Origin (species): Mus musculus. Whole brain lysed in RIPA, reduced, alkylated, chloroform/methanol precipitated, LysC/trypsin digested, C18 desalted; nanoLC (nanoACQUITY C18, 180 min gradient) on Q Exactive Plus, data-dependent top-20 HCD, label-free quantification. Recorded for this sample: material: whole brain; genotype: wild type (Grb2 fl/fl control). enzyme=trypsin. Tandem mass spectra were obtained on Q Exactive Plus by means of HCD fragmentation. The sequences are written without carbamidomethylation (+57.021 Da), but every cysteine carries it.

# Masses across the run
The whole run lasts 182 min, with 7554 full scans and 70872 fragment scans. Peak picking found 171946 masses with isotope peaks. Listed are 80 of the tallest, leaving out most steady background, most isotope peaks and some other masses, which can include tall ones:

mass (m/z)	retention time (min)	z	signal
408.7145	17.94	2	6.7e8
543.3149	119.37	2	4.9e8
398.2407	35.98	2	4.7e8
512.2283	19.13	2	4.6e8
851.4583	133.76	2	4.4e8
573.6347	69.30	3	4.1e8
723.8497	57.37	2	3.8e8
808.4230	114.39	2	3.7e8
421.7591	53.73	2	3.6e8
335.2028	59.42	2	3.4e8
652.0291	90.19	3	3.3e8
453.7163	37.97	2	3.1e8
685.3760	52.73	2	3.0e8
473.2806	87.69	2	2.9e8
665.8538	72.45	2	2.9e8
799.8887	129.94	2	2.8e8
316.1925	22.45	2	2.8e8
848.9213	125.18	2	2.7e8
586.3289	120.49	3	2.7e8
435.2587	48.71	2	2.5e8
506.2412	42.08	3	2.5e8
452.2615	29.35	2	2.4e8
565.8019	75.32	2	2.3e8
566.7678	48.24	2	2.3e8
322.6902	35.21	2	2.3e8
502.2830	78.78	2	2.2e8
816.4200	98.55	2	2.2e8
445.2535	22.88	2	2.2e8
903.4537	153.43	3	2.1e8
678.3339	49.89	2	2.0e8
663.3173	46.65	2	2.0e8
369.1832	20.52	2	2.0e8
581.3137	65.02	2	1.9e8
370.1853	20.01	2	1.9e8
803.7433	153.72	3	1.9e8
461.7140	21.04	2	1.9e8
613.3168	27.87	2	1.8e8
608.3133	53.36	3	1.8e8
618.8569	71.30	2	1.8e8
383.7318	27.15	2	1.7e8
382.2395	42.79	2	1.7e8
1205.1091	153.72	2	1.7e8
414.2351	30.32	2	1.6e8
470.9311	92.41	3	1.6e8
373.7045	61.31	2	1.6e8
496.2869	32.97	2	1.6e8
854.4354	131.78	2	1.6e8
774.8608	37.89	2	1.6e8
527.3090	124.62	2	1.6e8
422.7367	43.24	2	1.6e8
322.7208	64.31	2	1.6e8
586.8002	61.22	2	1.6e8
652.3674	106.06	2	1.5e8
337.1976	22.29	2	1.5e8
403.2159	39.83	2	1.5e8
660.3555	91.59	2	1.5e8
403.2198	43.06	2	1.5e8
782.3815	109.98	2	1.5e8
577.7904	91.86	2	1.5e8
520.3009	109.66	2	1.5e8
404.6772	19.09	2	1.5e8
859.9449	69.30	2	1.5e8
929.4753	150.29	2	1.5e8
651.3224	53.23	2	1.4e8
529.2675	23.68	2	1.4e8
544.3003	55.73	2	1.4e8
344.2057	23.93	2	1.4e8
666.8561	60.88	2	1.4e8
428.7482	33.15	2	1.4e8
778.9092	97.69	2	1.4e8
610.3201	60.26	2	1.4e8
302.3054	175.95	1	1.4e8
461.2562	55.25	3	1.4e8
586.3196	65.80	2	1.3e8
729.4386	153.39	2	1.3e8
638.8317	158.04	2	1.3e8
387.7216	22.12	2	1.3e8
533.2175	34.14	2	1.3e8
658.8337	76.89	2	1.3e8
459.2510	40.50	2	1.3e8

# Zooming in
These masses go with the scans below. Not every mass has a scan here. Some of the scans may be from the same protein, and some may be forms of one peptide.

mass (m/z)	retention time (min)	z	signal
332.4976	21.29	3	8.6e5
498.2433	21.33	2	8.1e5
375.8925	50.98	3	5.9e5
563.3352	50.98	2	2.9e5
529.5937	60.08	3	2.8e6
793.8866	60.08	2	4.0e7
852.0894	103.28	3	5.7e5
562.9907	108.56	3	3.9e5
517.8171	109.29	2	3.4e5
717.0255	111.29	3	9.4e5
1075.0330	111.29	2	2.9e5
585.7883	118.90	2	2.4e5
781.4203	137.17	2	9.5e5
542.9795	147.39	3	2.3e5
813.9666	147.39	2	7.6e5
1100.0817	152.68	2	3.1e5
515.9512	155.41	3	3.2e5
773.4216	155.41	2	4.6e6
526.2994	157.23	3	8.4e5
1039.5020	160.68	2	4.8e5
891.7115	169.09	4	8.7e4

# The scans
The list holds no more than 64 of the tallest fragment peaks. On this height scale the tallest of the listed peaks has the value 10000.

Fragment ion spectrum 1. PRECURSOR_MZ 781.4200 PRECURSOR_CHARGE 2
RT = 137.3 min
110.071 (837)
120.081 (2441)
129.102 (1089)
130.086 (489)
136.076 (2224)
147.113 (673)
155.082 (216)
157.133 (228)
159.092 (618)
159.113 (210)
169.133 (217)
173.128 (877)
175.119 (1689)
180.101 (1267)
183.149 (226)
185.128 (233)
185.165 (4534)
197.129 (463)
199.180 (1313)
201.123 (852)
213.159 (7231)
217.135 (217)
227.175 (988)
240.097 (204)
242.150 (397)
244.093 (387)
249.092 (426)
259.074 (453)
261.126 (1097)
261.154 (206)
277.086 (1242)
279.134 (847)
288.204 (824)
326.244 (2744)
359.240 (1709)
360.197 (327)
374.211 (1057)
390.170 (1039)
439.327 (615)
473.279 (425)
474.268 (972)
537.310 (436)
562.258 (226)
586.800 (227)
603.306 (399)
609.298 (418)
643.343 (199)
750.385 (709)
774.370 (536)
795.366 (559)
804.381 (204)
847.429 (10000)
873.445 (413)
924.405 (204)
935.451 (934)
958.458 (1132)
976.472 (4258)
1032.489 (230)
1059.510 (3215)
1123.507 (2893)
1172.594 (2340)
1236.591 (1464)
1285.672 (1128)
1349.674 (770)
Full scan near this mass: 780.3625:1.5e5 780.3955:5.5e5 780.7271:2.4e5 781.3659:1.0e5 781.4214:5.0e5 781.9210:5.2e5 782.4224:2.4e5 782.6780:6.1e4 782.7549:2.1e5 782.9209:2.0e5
Interpreted peaks: 175.119 y1, 288.204 y2, 359.240 y3, 474.268 y4, 603.306 y5, 847.429 y7, 976.472 y8, 1123.507 y9, 562.258 y9²⁺, 1236.591 y10, 1349.674 y11, 213.159 b2, 326.244 b3, 439.327 b4, 958.458 y8-H2O, 1059.510 y9-CH4SO, 1172.594 y10-CH4SO, 1285.672 y11-CH4SO, 185.165 a2, 157.133 internal AL-CO, 185.128 internal AL, 199.180 internal IL-CO, 227.175 internal IL, 249.092 internal M(ox)E-CO, 259.074 internal M(ox)E-H2O, 261.126 internal LM(ox), 277.086 internal M(ox)E, 374.211 internal ILM(ox), 390.170 internal LM(ox)E, 473.279 internal VILM(ox), 120.081 imm(F)
Proposed sequence: LVILM(ox)EPFEDALR - high, 99%

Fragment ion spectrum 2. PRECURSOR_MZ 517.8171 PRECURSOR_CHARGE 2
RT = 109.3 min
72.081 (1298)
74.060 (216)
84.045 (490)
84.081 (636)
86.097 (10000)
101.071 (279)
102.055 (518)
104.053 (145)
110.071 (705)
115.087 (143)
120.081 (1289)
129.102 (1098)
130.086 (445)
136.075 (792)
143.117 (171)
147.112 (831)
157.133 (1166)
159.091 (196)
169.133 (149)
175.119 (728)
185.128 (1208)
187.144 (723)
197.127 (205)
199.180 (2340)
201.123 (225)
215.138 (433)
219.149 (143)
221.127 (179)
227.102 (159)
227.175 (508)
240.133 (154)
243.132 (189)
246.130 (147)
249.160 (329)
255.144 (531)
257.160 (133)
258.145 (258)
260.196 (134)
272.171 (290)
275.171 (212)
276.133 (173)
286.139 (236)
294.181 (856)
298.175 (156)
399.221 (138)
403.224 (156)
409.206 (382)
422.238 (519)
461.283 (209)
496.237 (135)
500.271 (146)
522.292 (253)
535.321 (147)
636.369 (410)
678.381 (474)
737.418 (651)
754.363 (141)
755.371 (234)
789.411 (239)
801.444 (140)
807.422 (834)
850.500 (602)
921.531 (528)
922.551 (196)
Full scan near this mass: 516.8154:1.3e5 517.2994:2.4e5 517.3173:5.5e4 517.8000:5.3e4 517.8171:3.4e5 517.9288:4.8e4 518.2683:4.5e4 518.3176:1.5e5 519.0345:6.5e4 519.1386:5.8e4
Interpreted peaks: 147.112 y1, 275.171 y2, 422.238 y3, 535.321 y4, 636.369 y5, 737.418 y6, 850.500 y7, 921.531 y8, 185.128 b2, 129.102 y1-H2O, 130.086 y1-NH3, 257.160 y2-H2O, 258.145 y2-NH3, 157.133 a2, 187.144 internal LT-CO, 197.127 internal LT-H2O, 215.138 internal LT, 276.133 internal FQ, 74.060 imm(T), 84.045 imm(Q-NH3), 84.081 imm(K-NH3), 86.097 imm(L/I), 101.071 imm(Q), 120.081 imm(F)
Proposed sequence: IALTTIFQK - high, 99%

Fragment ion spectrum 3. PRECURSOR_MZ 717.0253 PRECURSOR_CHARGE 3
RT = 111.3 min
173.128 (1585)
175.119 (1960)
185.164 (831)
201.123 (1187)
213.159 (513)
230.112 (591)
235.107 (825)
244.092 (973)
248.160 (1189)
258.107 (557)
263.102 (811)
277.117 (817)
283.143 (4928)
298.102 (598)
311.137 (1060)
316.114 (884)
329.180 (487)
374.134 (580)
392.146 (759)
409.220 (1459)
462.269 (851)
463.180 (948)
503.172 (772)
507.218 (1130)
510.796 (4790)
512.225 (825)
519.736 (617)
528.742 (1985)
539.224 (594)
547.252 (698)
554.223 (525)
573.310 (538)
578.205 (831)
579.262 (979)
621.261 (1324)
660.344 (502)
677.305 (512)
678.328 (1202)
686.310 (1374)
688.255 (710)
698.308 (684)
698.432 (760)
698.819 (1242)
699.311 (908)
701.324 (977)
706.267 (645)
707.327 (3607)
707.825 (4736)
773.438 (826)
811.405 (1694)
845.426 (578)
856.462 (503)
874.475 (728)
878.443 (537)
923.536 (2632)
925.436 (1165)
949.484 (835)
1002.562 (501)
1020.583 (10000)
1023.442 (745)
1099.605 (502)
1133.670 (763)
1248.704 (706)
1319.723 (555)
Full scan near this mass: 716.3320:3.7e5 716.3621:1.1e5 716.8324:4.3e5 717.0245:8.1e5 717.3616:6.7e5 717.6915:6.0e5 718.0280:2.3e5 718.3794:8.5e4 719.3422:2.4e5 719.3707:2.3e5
Interpreted peaks: 248.160 y2, 698.432 y6, 923.536 y8, 462.269 y8²⁺, 1020.583 y9, 510.796 y9²⁺, 1133.670 y10, 1248.704 y11, 1319.723 y12, 311.137 b2, 554.223 b4, 1002.562 y9-H2O, 283.143 a2, 298.102 internal EAD-H2O, 316.114 internal EAD, 374.134 internal DFE-H2O, 392.146 internal DFE, 463.180 internal DFEA, 660.344 internal PPQHLS
Proposed sequence: FYQDFEADIPPQHLSLTK - high, 99%

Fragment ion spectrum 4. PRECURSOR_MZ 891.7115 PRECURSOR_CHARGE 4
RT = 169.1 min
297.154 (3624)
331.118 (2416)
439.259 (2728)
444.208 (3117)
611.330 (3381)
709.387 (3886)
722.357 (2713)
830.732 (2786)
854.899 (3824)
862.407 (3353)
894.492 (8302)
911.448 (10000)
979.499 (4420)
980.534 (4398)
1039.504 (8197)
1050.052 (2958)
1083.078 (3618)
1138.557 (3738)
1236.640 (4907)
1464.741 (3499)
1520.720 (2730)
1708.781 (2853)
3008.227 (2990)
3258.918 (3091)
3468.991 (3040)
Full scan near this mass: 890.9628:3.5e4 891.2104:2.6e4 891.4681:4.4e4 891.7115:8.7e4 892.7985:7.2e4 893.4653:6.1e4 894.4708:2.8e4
Interpreted peaks: 979.499 y8, 1236.640 y11, 1464.741 y13, 894.492 y16²⁺, 709.387 b7, 1039.504 b10, 1138.557 b11, 297.154 internal APQ, 444.208 internal LSEN
Proposed sequence: VEAPQALSENVLFGM(ox)GNPLLDISAVVDKDFLDK as its M+3 isotope - low, 55%

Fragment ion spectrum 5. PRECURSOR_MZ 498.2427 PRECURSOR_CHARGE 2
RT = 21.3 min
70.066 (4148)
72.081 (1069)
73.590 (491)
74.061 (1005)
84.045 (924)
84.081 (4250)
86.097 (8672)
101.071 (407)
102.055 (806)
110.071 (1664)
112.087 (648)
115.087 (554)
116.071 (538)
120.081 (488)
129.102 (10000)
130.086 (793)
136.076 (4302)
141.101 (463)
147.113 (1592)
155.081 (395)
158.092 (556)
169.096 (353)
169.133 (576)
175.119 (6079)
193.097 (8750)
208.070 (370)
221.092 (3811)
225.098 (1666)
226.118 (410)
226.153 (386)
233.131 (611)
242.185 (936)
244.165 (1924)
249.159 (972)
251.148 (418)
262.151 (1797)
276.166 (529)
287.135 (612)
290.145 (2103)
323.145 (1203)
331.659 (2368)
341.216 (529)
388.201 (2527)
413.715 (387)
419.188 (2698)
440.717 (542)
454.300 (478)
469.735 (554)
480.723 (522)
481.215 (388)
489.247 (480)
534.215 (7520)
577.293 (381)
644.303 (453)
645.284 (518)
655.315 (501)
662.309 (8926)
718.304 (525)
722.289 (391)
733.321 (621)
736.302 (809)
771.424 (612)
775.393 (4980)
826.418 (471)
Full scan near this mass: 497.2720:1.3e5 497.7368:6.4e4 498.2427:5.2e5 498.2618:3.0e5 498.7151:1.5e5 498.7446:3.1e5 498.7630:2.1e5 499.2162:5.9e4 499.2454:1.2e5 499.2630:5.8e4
Interpreted peaks: 175.119 y1, 290.145 y2, 419.188 y3, 534.215 y4, 662.309 y5, 331.659 y5²⁺, 775.393 y6, 388.201 y6²⁺, 469.735 y7²⁺, 221.092 b2, 577.293 b5, 158.092 y1-NH3, 644.303 y5-H2O, 645.284 y5-NH3, 323.145 y5-NH3²⁺, 193.097 a2, 242.185 internal LK, 84.045 imm(E-H2O), 84.081 imm(K-NH3), 86.097 imm(L/I), 102.055 imm(E), 112.087 imm(R-NH3), 136.076 imm(Y)
Proposed sequence: GYLKDEDR - high, 99%

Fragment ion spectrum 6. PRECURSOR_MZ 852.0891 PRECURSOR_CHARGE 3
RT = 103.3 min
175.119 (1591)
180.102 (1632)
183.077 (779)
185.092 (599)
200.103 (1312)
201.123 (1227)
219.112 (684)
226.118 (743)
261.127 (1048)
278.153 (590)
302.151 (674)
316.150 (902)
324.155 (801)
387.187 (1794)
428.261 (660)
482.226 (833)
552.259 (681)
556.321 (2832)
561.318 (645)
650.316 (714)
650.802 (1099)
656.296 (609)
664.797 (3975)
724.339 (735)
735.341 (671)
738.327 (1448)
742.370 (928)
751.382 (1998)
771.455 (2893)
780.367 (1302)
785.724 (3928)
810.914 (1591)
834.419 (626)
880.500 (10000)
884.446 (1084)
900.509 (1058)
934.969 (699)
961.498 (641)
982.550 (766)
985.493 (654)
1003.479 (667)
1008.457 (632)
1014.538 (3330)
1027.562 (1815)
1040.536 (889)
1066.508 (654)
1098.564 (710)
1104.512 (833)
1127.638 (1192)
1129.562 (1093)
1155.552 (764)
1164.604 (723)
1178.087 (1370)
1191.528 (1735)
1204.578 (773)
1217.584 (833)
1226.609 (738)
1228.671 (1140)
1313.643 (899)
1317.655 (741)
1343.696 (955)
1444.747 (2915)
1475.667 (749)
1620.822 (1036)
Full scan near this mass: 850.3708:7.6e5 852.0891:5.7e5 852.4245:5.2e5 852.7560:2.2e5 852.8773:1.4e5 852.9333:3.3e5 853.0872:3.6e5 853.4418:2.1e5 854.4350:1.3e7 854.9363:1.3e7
Interpreted peaks: 175.119 y1, 556.321 y6, 880.500 y9, 1027.562 y10, 1620.822 y17, 810.914 y17²⁺, 884.446 y18²⁺, 934.969 y19²⁺, 1129.562 y22²⁺, 1178.087 y23²⁺, 785.724 y23³⁺, 200.103 b2, 183.077 b2-NH3, 324.155 internal PPE
Proposed sequence: AQPPEYTFPSGSGAHFPQVPGGAVR - fairly high, 90%

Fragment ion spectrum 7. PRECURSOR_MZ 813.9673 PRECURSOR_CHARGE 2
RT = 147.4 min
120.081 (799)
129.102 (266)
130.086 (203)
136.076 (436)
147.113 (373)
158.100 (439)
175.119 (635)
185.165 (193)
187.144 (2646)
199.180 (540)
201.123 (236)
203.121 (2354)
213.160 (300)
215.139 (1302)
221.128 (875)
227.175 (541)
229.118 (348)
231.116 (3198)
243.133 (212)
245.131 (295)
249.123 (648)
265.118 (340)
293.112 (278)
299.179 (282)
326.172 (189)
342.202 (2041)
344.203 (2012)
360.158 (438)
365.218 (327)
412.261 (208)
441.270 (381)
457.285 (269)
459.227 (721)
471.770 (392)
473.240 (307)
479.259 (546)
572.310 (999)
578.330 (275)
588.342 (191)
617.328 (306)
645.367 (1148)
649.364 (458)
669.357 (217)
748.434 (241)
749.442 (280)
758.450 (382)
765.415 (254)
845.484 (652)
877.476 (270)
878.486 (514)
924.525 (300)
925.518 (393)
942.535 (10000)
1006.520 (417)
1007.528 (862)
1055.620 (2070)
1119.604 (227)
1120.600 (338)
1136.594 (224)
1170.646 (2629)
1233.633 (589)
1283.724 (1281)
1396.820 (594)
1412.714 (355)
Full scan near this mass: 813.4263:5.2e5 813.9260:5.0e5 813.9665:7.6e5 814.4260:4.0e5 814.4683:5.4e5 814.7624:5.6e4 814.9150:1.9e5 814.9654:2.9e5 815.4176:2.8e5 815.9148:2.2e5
Interpreted peaks: 175.119 y1, 588.342 y5, 645.367 y6, 758.450 y7, 845.484 y8, 942.535 y9, 471.770 y9²⁺, 1055.620 y10, 1170.646 y11, 1283.724 y12, 1396.820 y13, 231.116 b2, 344.203 b3, 457.285 b4, 572.310 b5, 924.525 y9-H2O, 925.518 y9-NH3, 203.121 a2, 185.165 internal VL-CO, 199.180 internal LL-CO, 201.123 internal SI, 213.160 internal VL, 227.175 internal LL, 229.118 internal LD, 326.172 internal DLP, 342.202 internal LLD, 441.270 internal VLLD
Proposed sequence: MVLLDLPSIGSQVVR - high, 99%

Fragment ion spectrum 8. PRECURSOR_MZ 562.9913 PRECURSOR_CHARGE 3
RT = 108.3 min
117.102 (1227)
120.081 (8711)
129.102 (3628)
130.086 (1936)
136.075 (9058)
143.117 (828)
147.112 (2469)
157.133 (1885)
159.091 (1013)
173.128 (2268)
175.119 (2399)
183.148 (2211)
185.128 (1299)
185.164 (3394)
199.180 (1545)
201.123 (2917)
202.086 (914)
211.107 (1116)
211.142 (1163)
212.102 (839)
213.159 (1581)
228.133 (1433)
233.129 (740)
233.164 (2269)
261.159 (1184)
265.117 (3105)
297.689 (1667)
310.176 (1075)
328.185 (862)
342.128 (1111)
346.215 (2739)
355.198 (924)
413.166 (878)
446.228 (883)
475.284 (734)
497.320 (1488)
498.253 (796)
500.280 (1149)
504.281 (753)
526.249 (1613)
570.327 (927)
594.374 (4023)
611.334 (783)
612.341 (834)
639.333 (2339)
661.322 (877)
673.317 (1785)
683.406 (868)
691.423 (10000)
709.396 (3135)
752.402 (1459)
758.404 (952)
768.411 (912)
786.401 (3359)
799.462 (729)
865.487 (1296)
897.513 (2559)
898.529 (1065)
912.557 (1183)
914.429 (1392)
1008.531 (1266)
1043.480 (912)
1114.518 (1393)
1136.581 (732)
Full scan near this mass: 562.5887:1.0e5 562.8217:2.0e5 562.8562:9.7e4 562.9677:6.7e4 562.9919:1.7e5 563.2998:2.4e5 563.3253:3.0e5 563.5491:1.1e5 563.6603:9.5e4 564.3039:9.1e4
Interpreted peaks: 147.112 y1, 497.320 y4, 594.374 y5, 297.689 y5²⁺, 691.423 y6, 346.215 y6²⁺, 211.142 b2, 526.249 b5, 639.333 b6, 786.401 b7, 129.102 y1-H2O, 130.086 y1-NH3, 183.148 a2, 498.253 a5, 611.334 a6, 758.404 a7, 342.128 internal PED, 413.166 internal PEDA, 673.317 internal PEDAIF, 120.081 imm(F)
Proposed sequence: LPEDAIFPLPPPRPK - high, 99%

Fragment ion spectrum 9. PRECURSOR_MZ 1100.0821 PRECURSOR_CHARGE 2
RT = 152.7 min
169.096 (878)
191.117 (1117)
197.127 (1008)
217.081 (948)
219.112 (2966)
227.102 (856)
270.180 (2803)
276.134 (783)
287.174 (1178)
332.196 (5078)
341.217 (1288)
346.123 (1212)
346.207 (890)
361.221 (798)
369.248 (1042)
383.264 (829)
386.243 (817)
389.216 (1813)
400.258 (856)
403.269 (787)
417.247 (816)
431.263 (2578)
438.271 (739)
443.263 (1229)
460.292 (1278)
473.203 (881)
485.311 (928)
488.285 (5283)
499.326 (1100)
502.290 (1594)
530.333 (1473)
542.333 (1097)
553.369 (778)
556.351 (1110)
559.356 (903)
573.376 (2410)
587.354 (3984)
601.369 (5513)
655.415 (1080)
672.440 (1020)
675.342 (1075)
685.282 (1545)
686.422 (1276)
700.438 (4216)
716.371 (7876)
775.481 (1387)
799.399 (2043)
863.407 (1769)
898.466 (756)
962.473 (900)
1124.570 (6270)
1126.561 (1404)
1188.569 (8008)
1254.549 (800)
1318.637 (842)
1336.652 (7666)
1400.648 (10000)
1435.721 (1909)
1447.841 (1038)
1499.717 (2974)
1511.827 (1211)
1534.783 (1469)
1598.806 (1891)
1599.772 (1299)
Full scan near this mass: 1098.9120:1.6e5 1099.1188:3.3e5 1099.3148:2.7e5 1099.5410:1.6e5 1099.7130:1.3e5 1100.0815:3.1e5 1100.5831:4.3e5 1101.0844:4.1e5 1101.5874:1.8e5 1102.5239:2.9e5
Interpreted peaks: 346.207 y3, 716.371 y6, 863.407 y7, 962.473 y8, 1188.569 y10, 1400.648 y12, 1499.717 y13, 219.112 b2, 332.196 b3, 431.263 b4, 488.285 b5, 601.369 b6, 700.438 b7, 1124.570 y10-CH4SO, 1336.652 y12-CH4SO, 1435.721 y13-CH4SO, 1534.783 y14-CH4SO, 191.117 a2, 403.269 a4, 460.292 a5, 573.376 a6, 672.440 a7, 197.127 internal VP, 227.102 internal PE, 270.180 internal LVG, 369.248 internal VGIV, 383.264 internal LVGI, 417.247 internal FLVG, 473.203 internal PEVM(ox), 685.282 internal PDPEVM(ox)
Proposed sequence: AFLVGIVVPDPEVM(ox)PSWAQK - high, 99%

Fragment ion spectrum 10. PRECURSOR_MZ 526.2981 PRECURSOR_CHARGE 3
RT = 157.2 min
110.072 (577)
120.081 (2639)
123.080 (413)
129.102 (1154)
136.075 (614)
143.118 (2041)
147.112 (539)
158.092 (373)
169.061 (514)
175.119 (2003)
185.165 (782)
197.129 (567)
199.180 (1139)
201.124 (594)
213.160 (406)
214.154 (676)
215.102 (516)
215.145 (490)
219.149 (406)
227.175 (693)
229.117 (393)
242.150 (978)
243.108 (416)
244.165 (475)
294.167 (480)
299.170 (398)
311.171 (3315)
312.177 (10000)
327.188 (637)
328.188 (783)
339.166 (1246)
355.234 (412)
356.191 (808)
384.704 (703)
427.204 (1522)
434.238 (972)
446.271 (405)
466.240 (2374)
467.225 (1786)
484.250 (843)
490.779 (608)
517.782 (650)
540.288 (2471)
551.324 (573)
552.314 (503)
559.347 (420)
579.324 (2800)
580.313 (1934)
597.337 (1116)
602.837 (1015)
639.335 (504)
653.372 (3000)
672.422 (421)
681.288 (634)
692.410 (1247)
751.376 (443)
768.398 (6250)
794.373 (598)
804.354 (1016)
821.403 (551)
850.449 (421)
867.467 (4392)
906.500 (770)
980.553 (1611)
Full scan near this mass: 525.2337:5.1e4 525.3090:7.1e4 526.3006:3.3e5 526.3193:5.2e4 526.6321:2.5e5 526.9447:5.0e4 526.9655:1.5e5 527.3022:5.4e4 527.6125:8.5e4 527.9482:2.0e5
Interpreted peaks: 175.119 y1, 312.177 y2, 427.204 y3, 540.288 y4, 653.372 y5, 327.188 y5²⁺, 768.398 y6, 384.704 y6²⁺, 867.467 y7, 434.238 y7²⁺, 980.553 y8, 490.779 y8²⁺, 243.108 b3, 356.191 b4, 484.250 b5, 597.337 b6, 294.167 y2-H2O, 751.376 y6-NH3, 602.837 y10-NH3²⁺, 169.061 b2-NH3, 339.166 b4-NH3, 466.240 b5-H2O, 467.225 b5-NH3, 579.324 b6-H2O, 580.313 b6-NH3, 692.410 b7-H2O, 906.500 b9-H2O, 158.092 a2, 185.165 internal LV-CO, 199.180 internal LL-CO, 201.124 internal DL-CO, 213.160 internal LV, 214.154 internal IQ-CO, 215.102 internal VD, 227.175 internal LL, 229.117 internal DL, 242.150 internal IQ, 299.170 internal GIQ, 328.188 internal LVD, 355.234 internal IQL, 110.072 imm(H)
Proposed sequence: QGGIQLLVDLLDHR - high, 99%

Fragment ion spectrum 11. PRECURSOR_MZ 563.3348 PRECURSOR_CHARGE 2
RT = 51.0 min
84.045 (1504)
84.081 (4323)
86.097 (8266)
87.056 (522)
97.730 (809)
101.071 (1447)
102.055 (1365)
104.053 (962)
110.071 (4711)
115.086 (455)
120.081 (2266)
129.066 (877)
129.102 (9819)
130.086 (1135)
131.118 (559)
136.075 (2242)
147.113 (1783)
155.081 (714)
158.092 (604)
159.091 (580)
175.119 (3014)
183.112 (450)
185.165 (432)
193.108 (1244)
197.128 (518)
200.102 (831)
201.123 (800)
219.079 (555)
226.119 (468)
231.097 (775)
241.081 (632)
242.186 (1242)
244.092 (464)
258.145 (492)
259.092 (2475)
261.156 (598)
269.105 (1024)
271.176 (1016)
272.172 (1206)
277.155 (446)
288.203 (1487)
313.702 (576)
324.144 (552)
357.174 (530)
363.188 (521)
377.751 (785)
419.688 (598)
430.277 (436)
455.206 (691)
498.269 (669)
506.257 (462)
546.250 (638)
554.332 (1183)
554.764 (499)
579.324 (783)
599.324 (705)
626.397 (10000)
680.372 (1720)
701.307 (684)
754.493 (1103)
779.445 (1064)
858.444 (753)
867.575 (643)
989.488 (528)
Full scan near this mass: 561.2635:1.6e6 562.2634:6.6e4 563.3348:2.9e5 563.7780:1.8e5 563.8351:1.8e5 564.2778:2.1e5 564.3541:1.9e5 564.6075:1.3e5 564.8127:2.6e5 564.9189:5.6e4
Interpreted peaks: 175.119 y1, 430.277 y4, 626.397 y6, 313.702 y6²⁺, 754.493 y7, 377.751 y7²⁺, 867.575 y8, 259.092 b2, 158.092 y1-NH3, 241.081 b2-H2O, 102.055 a1, 231.097 a2, 554.332 prec-H2O²⁺, 84.045 imm(E-H2O), 84.081 imm(K-NH3), 86.097 imm(L/I)
Proposed sequence: EELKPVALAR - high, 98%

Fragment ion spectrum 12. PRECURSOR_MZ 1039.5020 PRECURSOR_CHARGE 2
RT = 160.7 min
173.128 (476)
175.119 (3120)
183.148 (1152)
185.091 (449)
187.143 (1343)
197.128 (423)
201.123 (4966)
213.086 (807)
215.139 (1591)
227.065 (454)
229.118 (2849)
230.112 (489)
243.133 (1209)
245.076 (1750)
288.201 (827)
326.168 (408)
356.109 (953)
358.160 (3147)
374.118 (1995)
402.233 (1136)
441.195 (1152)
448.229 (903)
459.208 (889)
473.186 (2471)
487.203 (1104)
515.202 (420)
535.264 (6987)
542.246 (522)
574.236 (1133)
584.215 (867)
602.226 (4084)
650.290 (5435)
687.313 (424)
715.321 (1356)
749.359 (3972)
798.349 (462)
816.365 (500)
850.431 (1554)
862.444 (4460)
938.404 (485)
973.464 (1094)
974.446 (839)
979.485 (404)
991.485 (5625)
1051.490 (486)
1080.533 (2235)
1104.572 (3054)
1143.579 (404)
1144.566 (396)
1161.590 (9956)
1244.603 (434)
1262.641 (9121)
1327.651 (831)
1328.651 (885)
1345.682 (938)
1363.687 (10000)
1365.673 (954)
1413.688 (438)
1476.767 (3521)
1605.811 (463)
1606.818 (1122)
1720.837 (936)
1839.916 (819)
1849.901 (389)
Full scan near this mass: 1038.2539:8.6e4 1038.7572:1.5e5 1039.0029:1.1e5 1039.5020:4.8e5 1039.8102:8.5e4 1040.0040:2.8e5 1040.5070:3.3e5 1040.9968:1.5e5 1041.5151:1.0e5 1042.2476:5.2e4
Interpreted peaks: 175.119 y1, 288.201 y2, 448.229 y3, 535.264 y4, 650.290 y5, 749.359 y6, 862.444 y7, 991.485 y8, 1104.572 y9, 1161.590 y10, 1262.641 y11, 1363.687 y12, 1476.767 y13, 1605.811 y14, 1720.837 y15, 229.118 b2, 358.160 b3, 473.186 b4, 602.226 b5, 816.365 b7, 1143.579 y10-H2O, 1144.566 y10-NH3, 1345.682 y12-H2O, 584.215 b5-H2O, 798.349 b7-H2O, 201.123 a2, 574.236 a5, 187.143 internal LT-CO, 197.128 internal LT-H2O, 215.139 internal LT, 227.065 internal ED-H2O, 243.133 internal IE, 245.076 internal ED, 356.109 internal EDE-H2O, 374.118 internal EDE, 459.208 internal DELT, 487.203 internal IEDE
Proposed sequence: DIEDELTTGLELVDSCIR - high, 99%

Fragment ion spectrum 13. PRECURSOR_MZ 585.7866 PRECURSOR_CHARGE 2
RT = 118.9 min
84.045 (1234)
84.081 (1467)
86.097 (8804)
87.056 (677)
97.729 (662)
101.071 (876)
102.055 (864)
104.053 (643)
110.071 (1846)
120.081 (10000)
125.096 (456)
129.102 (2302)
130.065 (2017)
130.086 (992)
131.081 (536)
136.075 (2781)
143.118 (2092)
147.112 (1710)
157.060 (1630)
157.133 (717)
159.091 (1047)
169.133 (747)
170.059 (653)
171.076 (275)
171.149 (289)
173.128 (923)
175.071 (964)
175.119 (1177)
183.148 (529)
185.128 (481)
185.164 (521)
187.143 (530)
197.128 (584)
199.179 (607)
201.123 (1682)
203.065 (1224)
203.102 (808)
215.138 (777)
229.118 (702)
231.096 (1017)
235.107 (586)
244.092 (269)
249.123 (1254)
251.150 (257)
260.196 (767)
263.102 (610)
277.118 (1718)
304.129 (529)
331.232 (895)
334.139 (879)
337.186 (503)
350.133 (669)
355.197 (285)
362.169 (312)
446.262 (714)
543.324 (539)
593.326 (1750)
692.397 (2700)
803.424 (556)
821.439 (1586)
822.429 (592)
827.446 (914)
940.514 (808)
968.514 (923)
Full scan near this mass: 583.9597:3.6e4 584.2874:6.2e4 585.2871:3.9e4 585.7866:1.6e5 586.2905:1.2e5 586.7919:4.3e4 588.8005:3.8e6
Interpreted peaks: 147.112 y1, 260.196 y2, 331.232 y3, 446.262 y4, 593.326 y5, 692.397 y6, 821.439 y7, 968.514 y8, 203.065 b2, 350.133 b3, 129.102 y1-H2O, 130.086 y1-NH3, 803.424 y7-H2O, 175.071 a2, 157.133 internal AL-CO, 185.128 internal AL, 201.123 internal EV-CO, 229.118 internal EV, 235.107 internal DF-CO, 249.123 internal FE-CO, 263.102 internal DF, 277.118 internal FE, 334.139 internal FDA, 362.169 internal VFD, 84.045 imm(E-H2O), 84.081 imm(K-NH3), 86.097 imm(L/I), 102.055 imm(E), 120.081 imm(F)
Proposed sequence: SDFEVFDALK - high, 99%

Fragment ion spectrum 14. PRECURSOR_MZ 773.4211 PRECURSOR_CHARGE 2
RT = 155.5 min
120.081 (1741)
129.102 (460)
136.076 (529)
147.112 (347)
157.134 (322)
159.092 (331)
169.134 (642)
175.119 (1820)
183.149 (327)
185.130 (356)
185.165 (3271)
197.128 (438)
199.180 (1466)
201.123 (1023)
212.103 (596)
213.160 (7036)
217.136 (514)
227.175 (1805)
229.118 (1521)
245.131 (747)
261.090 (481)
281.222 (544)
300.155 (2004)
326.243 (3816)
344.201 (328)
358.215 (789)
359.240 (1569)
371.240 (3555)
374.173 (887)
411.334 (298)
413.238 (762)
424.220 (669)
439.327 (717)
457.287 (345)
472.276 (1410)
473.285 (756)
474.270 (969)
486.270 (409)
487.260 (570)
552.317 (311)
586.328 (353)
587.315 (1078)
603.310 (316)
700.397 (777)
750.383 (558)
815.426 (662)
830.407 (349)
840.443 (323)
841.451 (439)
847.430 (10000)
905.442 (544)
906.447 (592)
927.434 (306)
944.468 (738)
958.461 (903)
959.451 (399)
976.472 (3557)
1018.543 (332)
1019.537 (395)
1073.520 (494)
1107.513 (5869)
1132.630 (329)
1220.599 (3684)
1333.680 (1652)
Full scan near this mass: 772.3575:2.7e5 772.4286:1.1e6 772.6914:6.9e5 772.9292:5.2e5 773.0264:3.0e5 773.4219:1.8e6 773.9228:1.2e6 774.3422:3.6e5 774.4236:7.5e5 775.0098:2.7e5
Compared with scan 1, the neutral mass is about 16.00 Da lighter. Shared peaks include scan 1's b3, b4, y1, y3, y4, y5, y7 and y8. Shifted by that mass: scan 1's y9 to 1107.513, y10 to 1220.599, y11 to 1333.680.
Interpreted peaks: 175.119 y1, 359.240 y3, 474.270 y4, 603.310 y5, 750.383 y6, 847.430 y7, 424.220 y7²⁺, 976.472 y8, 1107.513 y9, 1220.599 y10, 1333.680 y11, 213.160 b2, 326.243 b3, 439.327 b4, 830.407 y7-NH3, 958.461 y8-H2O, 959.451 y8-NH3, 185.165 a2, 411.334 a4, 157.134 internal AL-CO, 185.130 internal AL, 199.180 internal IL-CO, 217.136 internal LM-CO, 227.175 internal IL, 245.131 internal LM, 261.090 internal ME, 300.155 internal DAL, 358.215 internal ILM, 374.173 internal LME, 457.287 internal VILM, 487.260 internal ILME, 120.081 imm(F)
Proposed sequence: LVILMEPFEDALR - high, 99%

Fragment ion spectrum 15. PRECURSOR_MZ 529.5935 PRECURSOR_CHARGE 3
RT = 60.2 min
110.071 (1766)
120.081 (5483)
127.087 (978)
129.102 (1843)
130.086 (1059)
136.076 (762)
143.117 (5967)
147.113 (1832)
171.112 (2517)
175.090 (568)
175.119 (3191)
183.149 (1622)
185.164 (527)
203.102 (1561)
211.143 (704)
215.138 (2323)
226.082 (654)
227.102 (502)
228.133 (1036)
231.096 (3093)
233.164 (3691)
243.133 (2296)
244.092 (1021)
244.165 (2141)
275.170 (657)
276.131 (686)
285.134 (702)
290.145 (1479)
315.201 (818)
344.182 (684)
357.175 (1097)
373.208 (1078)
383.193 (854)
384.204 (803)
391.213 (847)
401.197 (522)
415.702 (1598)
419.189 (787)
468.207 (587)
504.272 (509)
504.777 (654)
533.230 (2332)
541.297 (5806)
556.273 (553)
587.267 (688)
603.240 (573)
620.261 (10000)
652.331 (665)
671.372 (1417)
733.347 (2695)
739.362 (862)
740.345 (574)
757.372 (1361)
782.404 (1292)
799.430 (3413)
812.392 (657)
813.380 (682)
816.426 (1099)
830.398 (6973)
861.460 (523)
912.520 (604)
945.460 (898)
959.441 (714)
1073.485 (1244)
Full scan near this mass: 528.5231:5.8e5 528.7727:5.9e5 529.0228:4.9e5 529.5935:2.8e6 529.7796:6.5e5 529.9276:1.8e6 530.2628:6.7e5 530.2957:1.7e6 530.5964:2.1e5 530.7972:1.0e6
Interpreted peaks: 175.119 y1, 290.145 y2, 419.189 y3, 533.230 y4, 620.261 y5, 733.347 y6, 830.398 y7, 415.702 y7²⁺, 959.441 y8, 1073.485 y9, 171.112 b2, 757.372 b7, 603.240 y5-NH3, 812.392 y7-H2O, 383.193 b4-H2O, 739.362 b7-H2O, 740.345 b7-NH3, 143.117 a2, 244.165 a3, 183.149 internal PL-CO, 203.102 internal TE-CO, 211.143 internal PL, 215.138 internal EL-CO, 226.082 internal NE-H2O, 227.102 internal EP, 228.133 internal LN, 231.096 internal TE, 243.133 internal EL, 244.092 internal NE, 344.182 internal TEL, 357.175 internal ELN
Proposed sequence: AVTELNEPLSNEDR - high, 99%
Apparently also in the isolation window: FLQENLAPK, charge 2, m/z 530.30; its peaks: 147.113 y1, 315.201 y3, 671.372 y6, 799.430 y7, 816.426 b7

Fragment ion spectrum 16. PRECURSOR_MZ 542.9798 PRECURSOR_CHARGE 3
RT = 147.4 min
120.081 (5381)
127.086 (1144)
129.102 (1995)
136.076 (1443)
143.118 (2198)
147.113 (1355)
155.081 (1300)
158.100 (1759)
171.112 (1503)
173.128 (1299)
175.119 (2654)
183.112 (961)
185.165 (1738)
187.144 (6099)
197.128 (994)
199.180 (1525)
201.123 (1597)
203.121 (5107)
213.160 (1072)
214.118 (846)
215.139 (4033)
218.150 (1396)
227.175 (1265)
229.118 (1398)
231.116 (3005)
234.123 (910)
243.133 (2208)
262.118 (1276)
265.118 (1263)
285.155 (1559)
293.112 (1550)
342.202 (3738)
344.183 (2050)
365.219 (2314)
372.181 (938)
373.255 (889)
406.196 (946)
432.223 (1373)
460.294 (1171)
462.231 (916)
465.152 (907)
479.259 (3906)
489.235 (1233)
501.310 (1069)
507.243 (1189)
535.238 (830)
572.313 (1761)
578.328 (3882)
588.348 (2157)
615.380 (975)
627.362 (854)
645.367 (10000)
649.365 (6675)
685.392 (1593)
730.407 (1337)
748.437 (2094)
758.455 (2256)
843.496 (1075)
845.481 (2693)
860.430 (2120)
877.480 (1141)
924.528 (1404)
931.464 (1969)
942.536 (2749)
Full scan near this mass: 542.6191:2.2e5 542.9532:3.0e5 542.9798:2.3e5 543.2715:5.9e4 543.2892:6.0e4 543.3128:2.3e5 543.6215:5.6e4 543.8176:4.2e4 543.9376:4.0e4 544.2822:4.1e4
The same neutral mass as scan 7, in a different charge state and at about the same time. Recurring here: scan 7's b2, b5, y1, y5, y6, y7, y8 and y9.
Interpreted peaks: 175.119 y1, 373.255 y3, 501.310 y4, 588.348 y5, 645.367 y6, 758.455 y7, 845.481 y8, 942.536 y9, 748.437 y14²⁺, 231.116 b2, 572.313 b5, 685.392 b6, 627.362 y6-H2O, 924.528 y9-H2O, 203.121 a2, 342.202 internal LLD
Proposed sequence: MVLLDLPSIGSQVVR - high, 99%

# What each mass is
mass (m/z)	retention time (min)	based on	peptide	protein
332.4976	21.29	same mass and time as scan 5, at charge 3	GYLKDEDR	Acsl6
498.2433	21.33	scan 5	GYLKDEDR	Acsl6
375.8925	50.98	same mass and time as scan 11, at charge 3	EELKPVALAR	Dbt
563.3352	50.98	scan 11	EELKPVALAR	Dbt
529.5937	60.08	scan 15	AVTELNEPLSNEDR	Ywhah
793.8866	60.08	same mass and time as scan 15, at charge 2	AVTELNEPLSNEDR	Ywhah
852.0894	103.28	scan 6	AQPPEYTFPSGSGAHFPQVPGGAVR	Pi4k2a
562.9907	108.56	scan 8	LPEDAIFPLPPPRPK	Gga1
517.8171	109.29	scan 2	IALTTIFQK	Vps53
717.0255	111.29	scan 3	FYQDFEADIPPQHLSLTK	Scamp5
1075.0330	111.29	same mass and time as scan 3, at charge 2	FYQDFEADIPPQHLSLTK	Scamp5
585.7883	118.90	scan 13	SDFEVFDALK	Prkab2
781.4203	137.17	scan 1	LVILM(ox)EPFEDALR	Acsl6
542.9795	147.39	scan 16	MVLLDLPSIGSQVVR	Vps53
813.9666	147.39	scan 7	MVLLDLPSIGSQVVR	Vps53
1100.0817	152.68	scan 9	AFLVGIVVPDPEVM(ox)PSWAQK	Acsl6
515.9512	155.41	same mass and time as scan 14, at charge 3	LVILMEPFEDALR	Acsl6
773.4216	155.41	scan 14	LVILMEPFEDALR	Acsl6
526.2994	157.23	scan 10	QGGIQLLVDLLDHR	Ctnnd2
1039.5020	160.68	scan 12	DIEDELTTGLELVDSCIR	Ctnnd2
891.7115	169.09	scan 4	VEAPQALSENVLFGM(ox)GNPLLDISAVVDKDFLDK as its M+3 isotope (uncertain)	Adk, if the peptide is right

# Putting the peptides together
- Scans 1, 5, 9 and 14: 3 peptides of Long-chain-fatty-acid--CoA ligase 6 (Acsl6, Q91WC3). These scans cover residues 223-235, 518-525 and 595-614 of its 697 residues.
- Scans 2, 7 and 16: 2 peptides of Vacuolar protein sorting-associated protein 53 homolog (Vps53, Q8CCB4). These scans cover residues 495-503 and 705-719 of its 832 residues.
- Scans 10 and 12: 2 peptides of Catenin delta-2 (Ctnnd2, O35927). These scans cover residues 112-129 and 588-601 of its 1247 residues.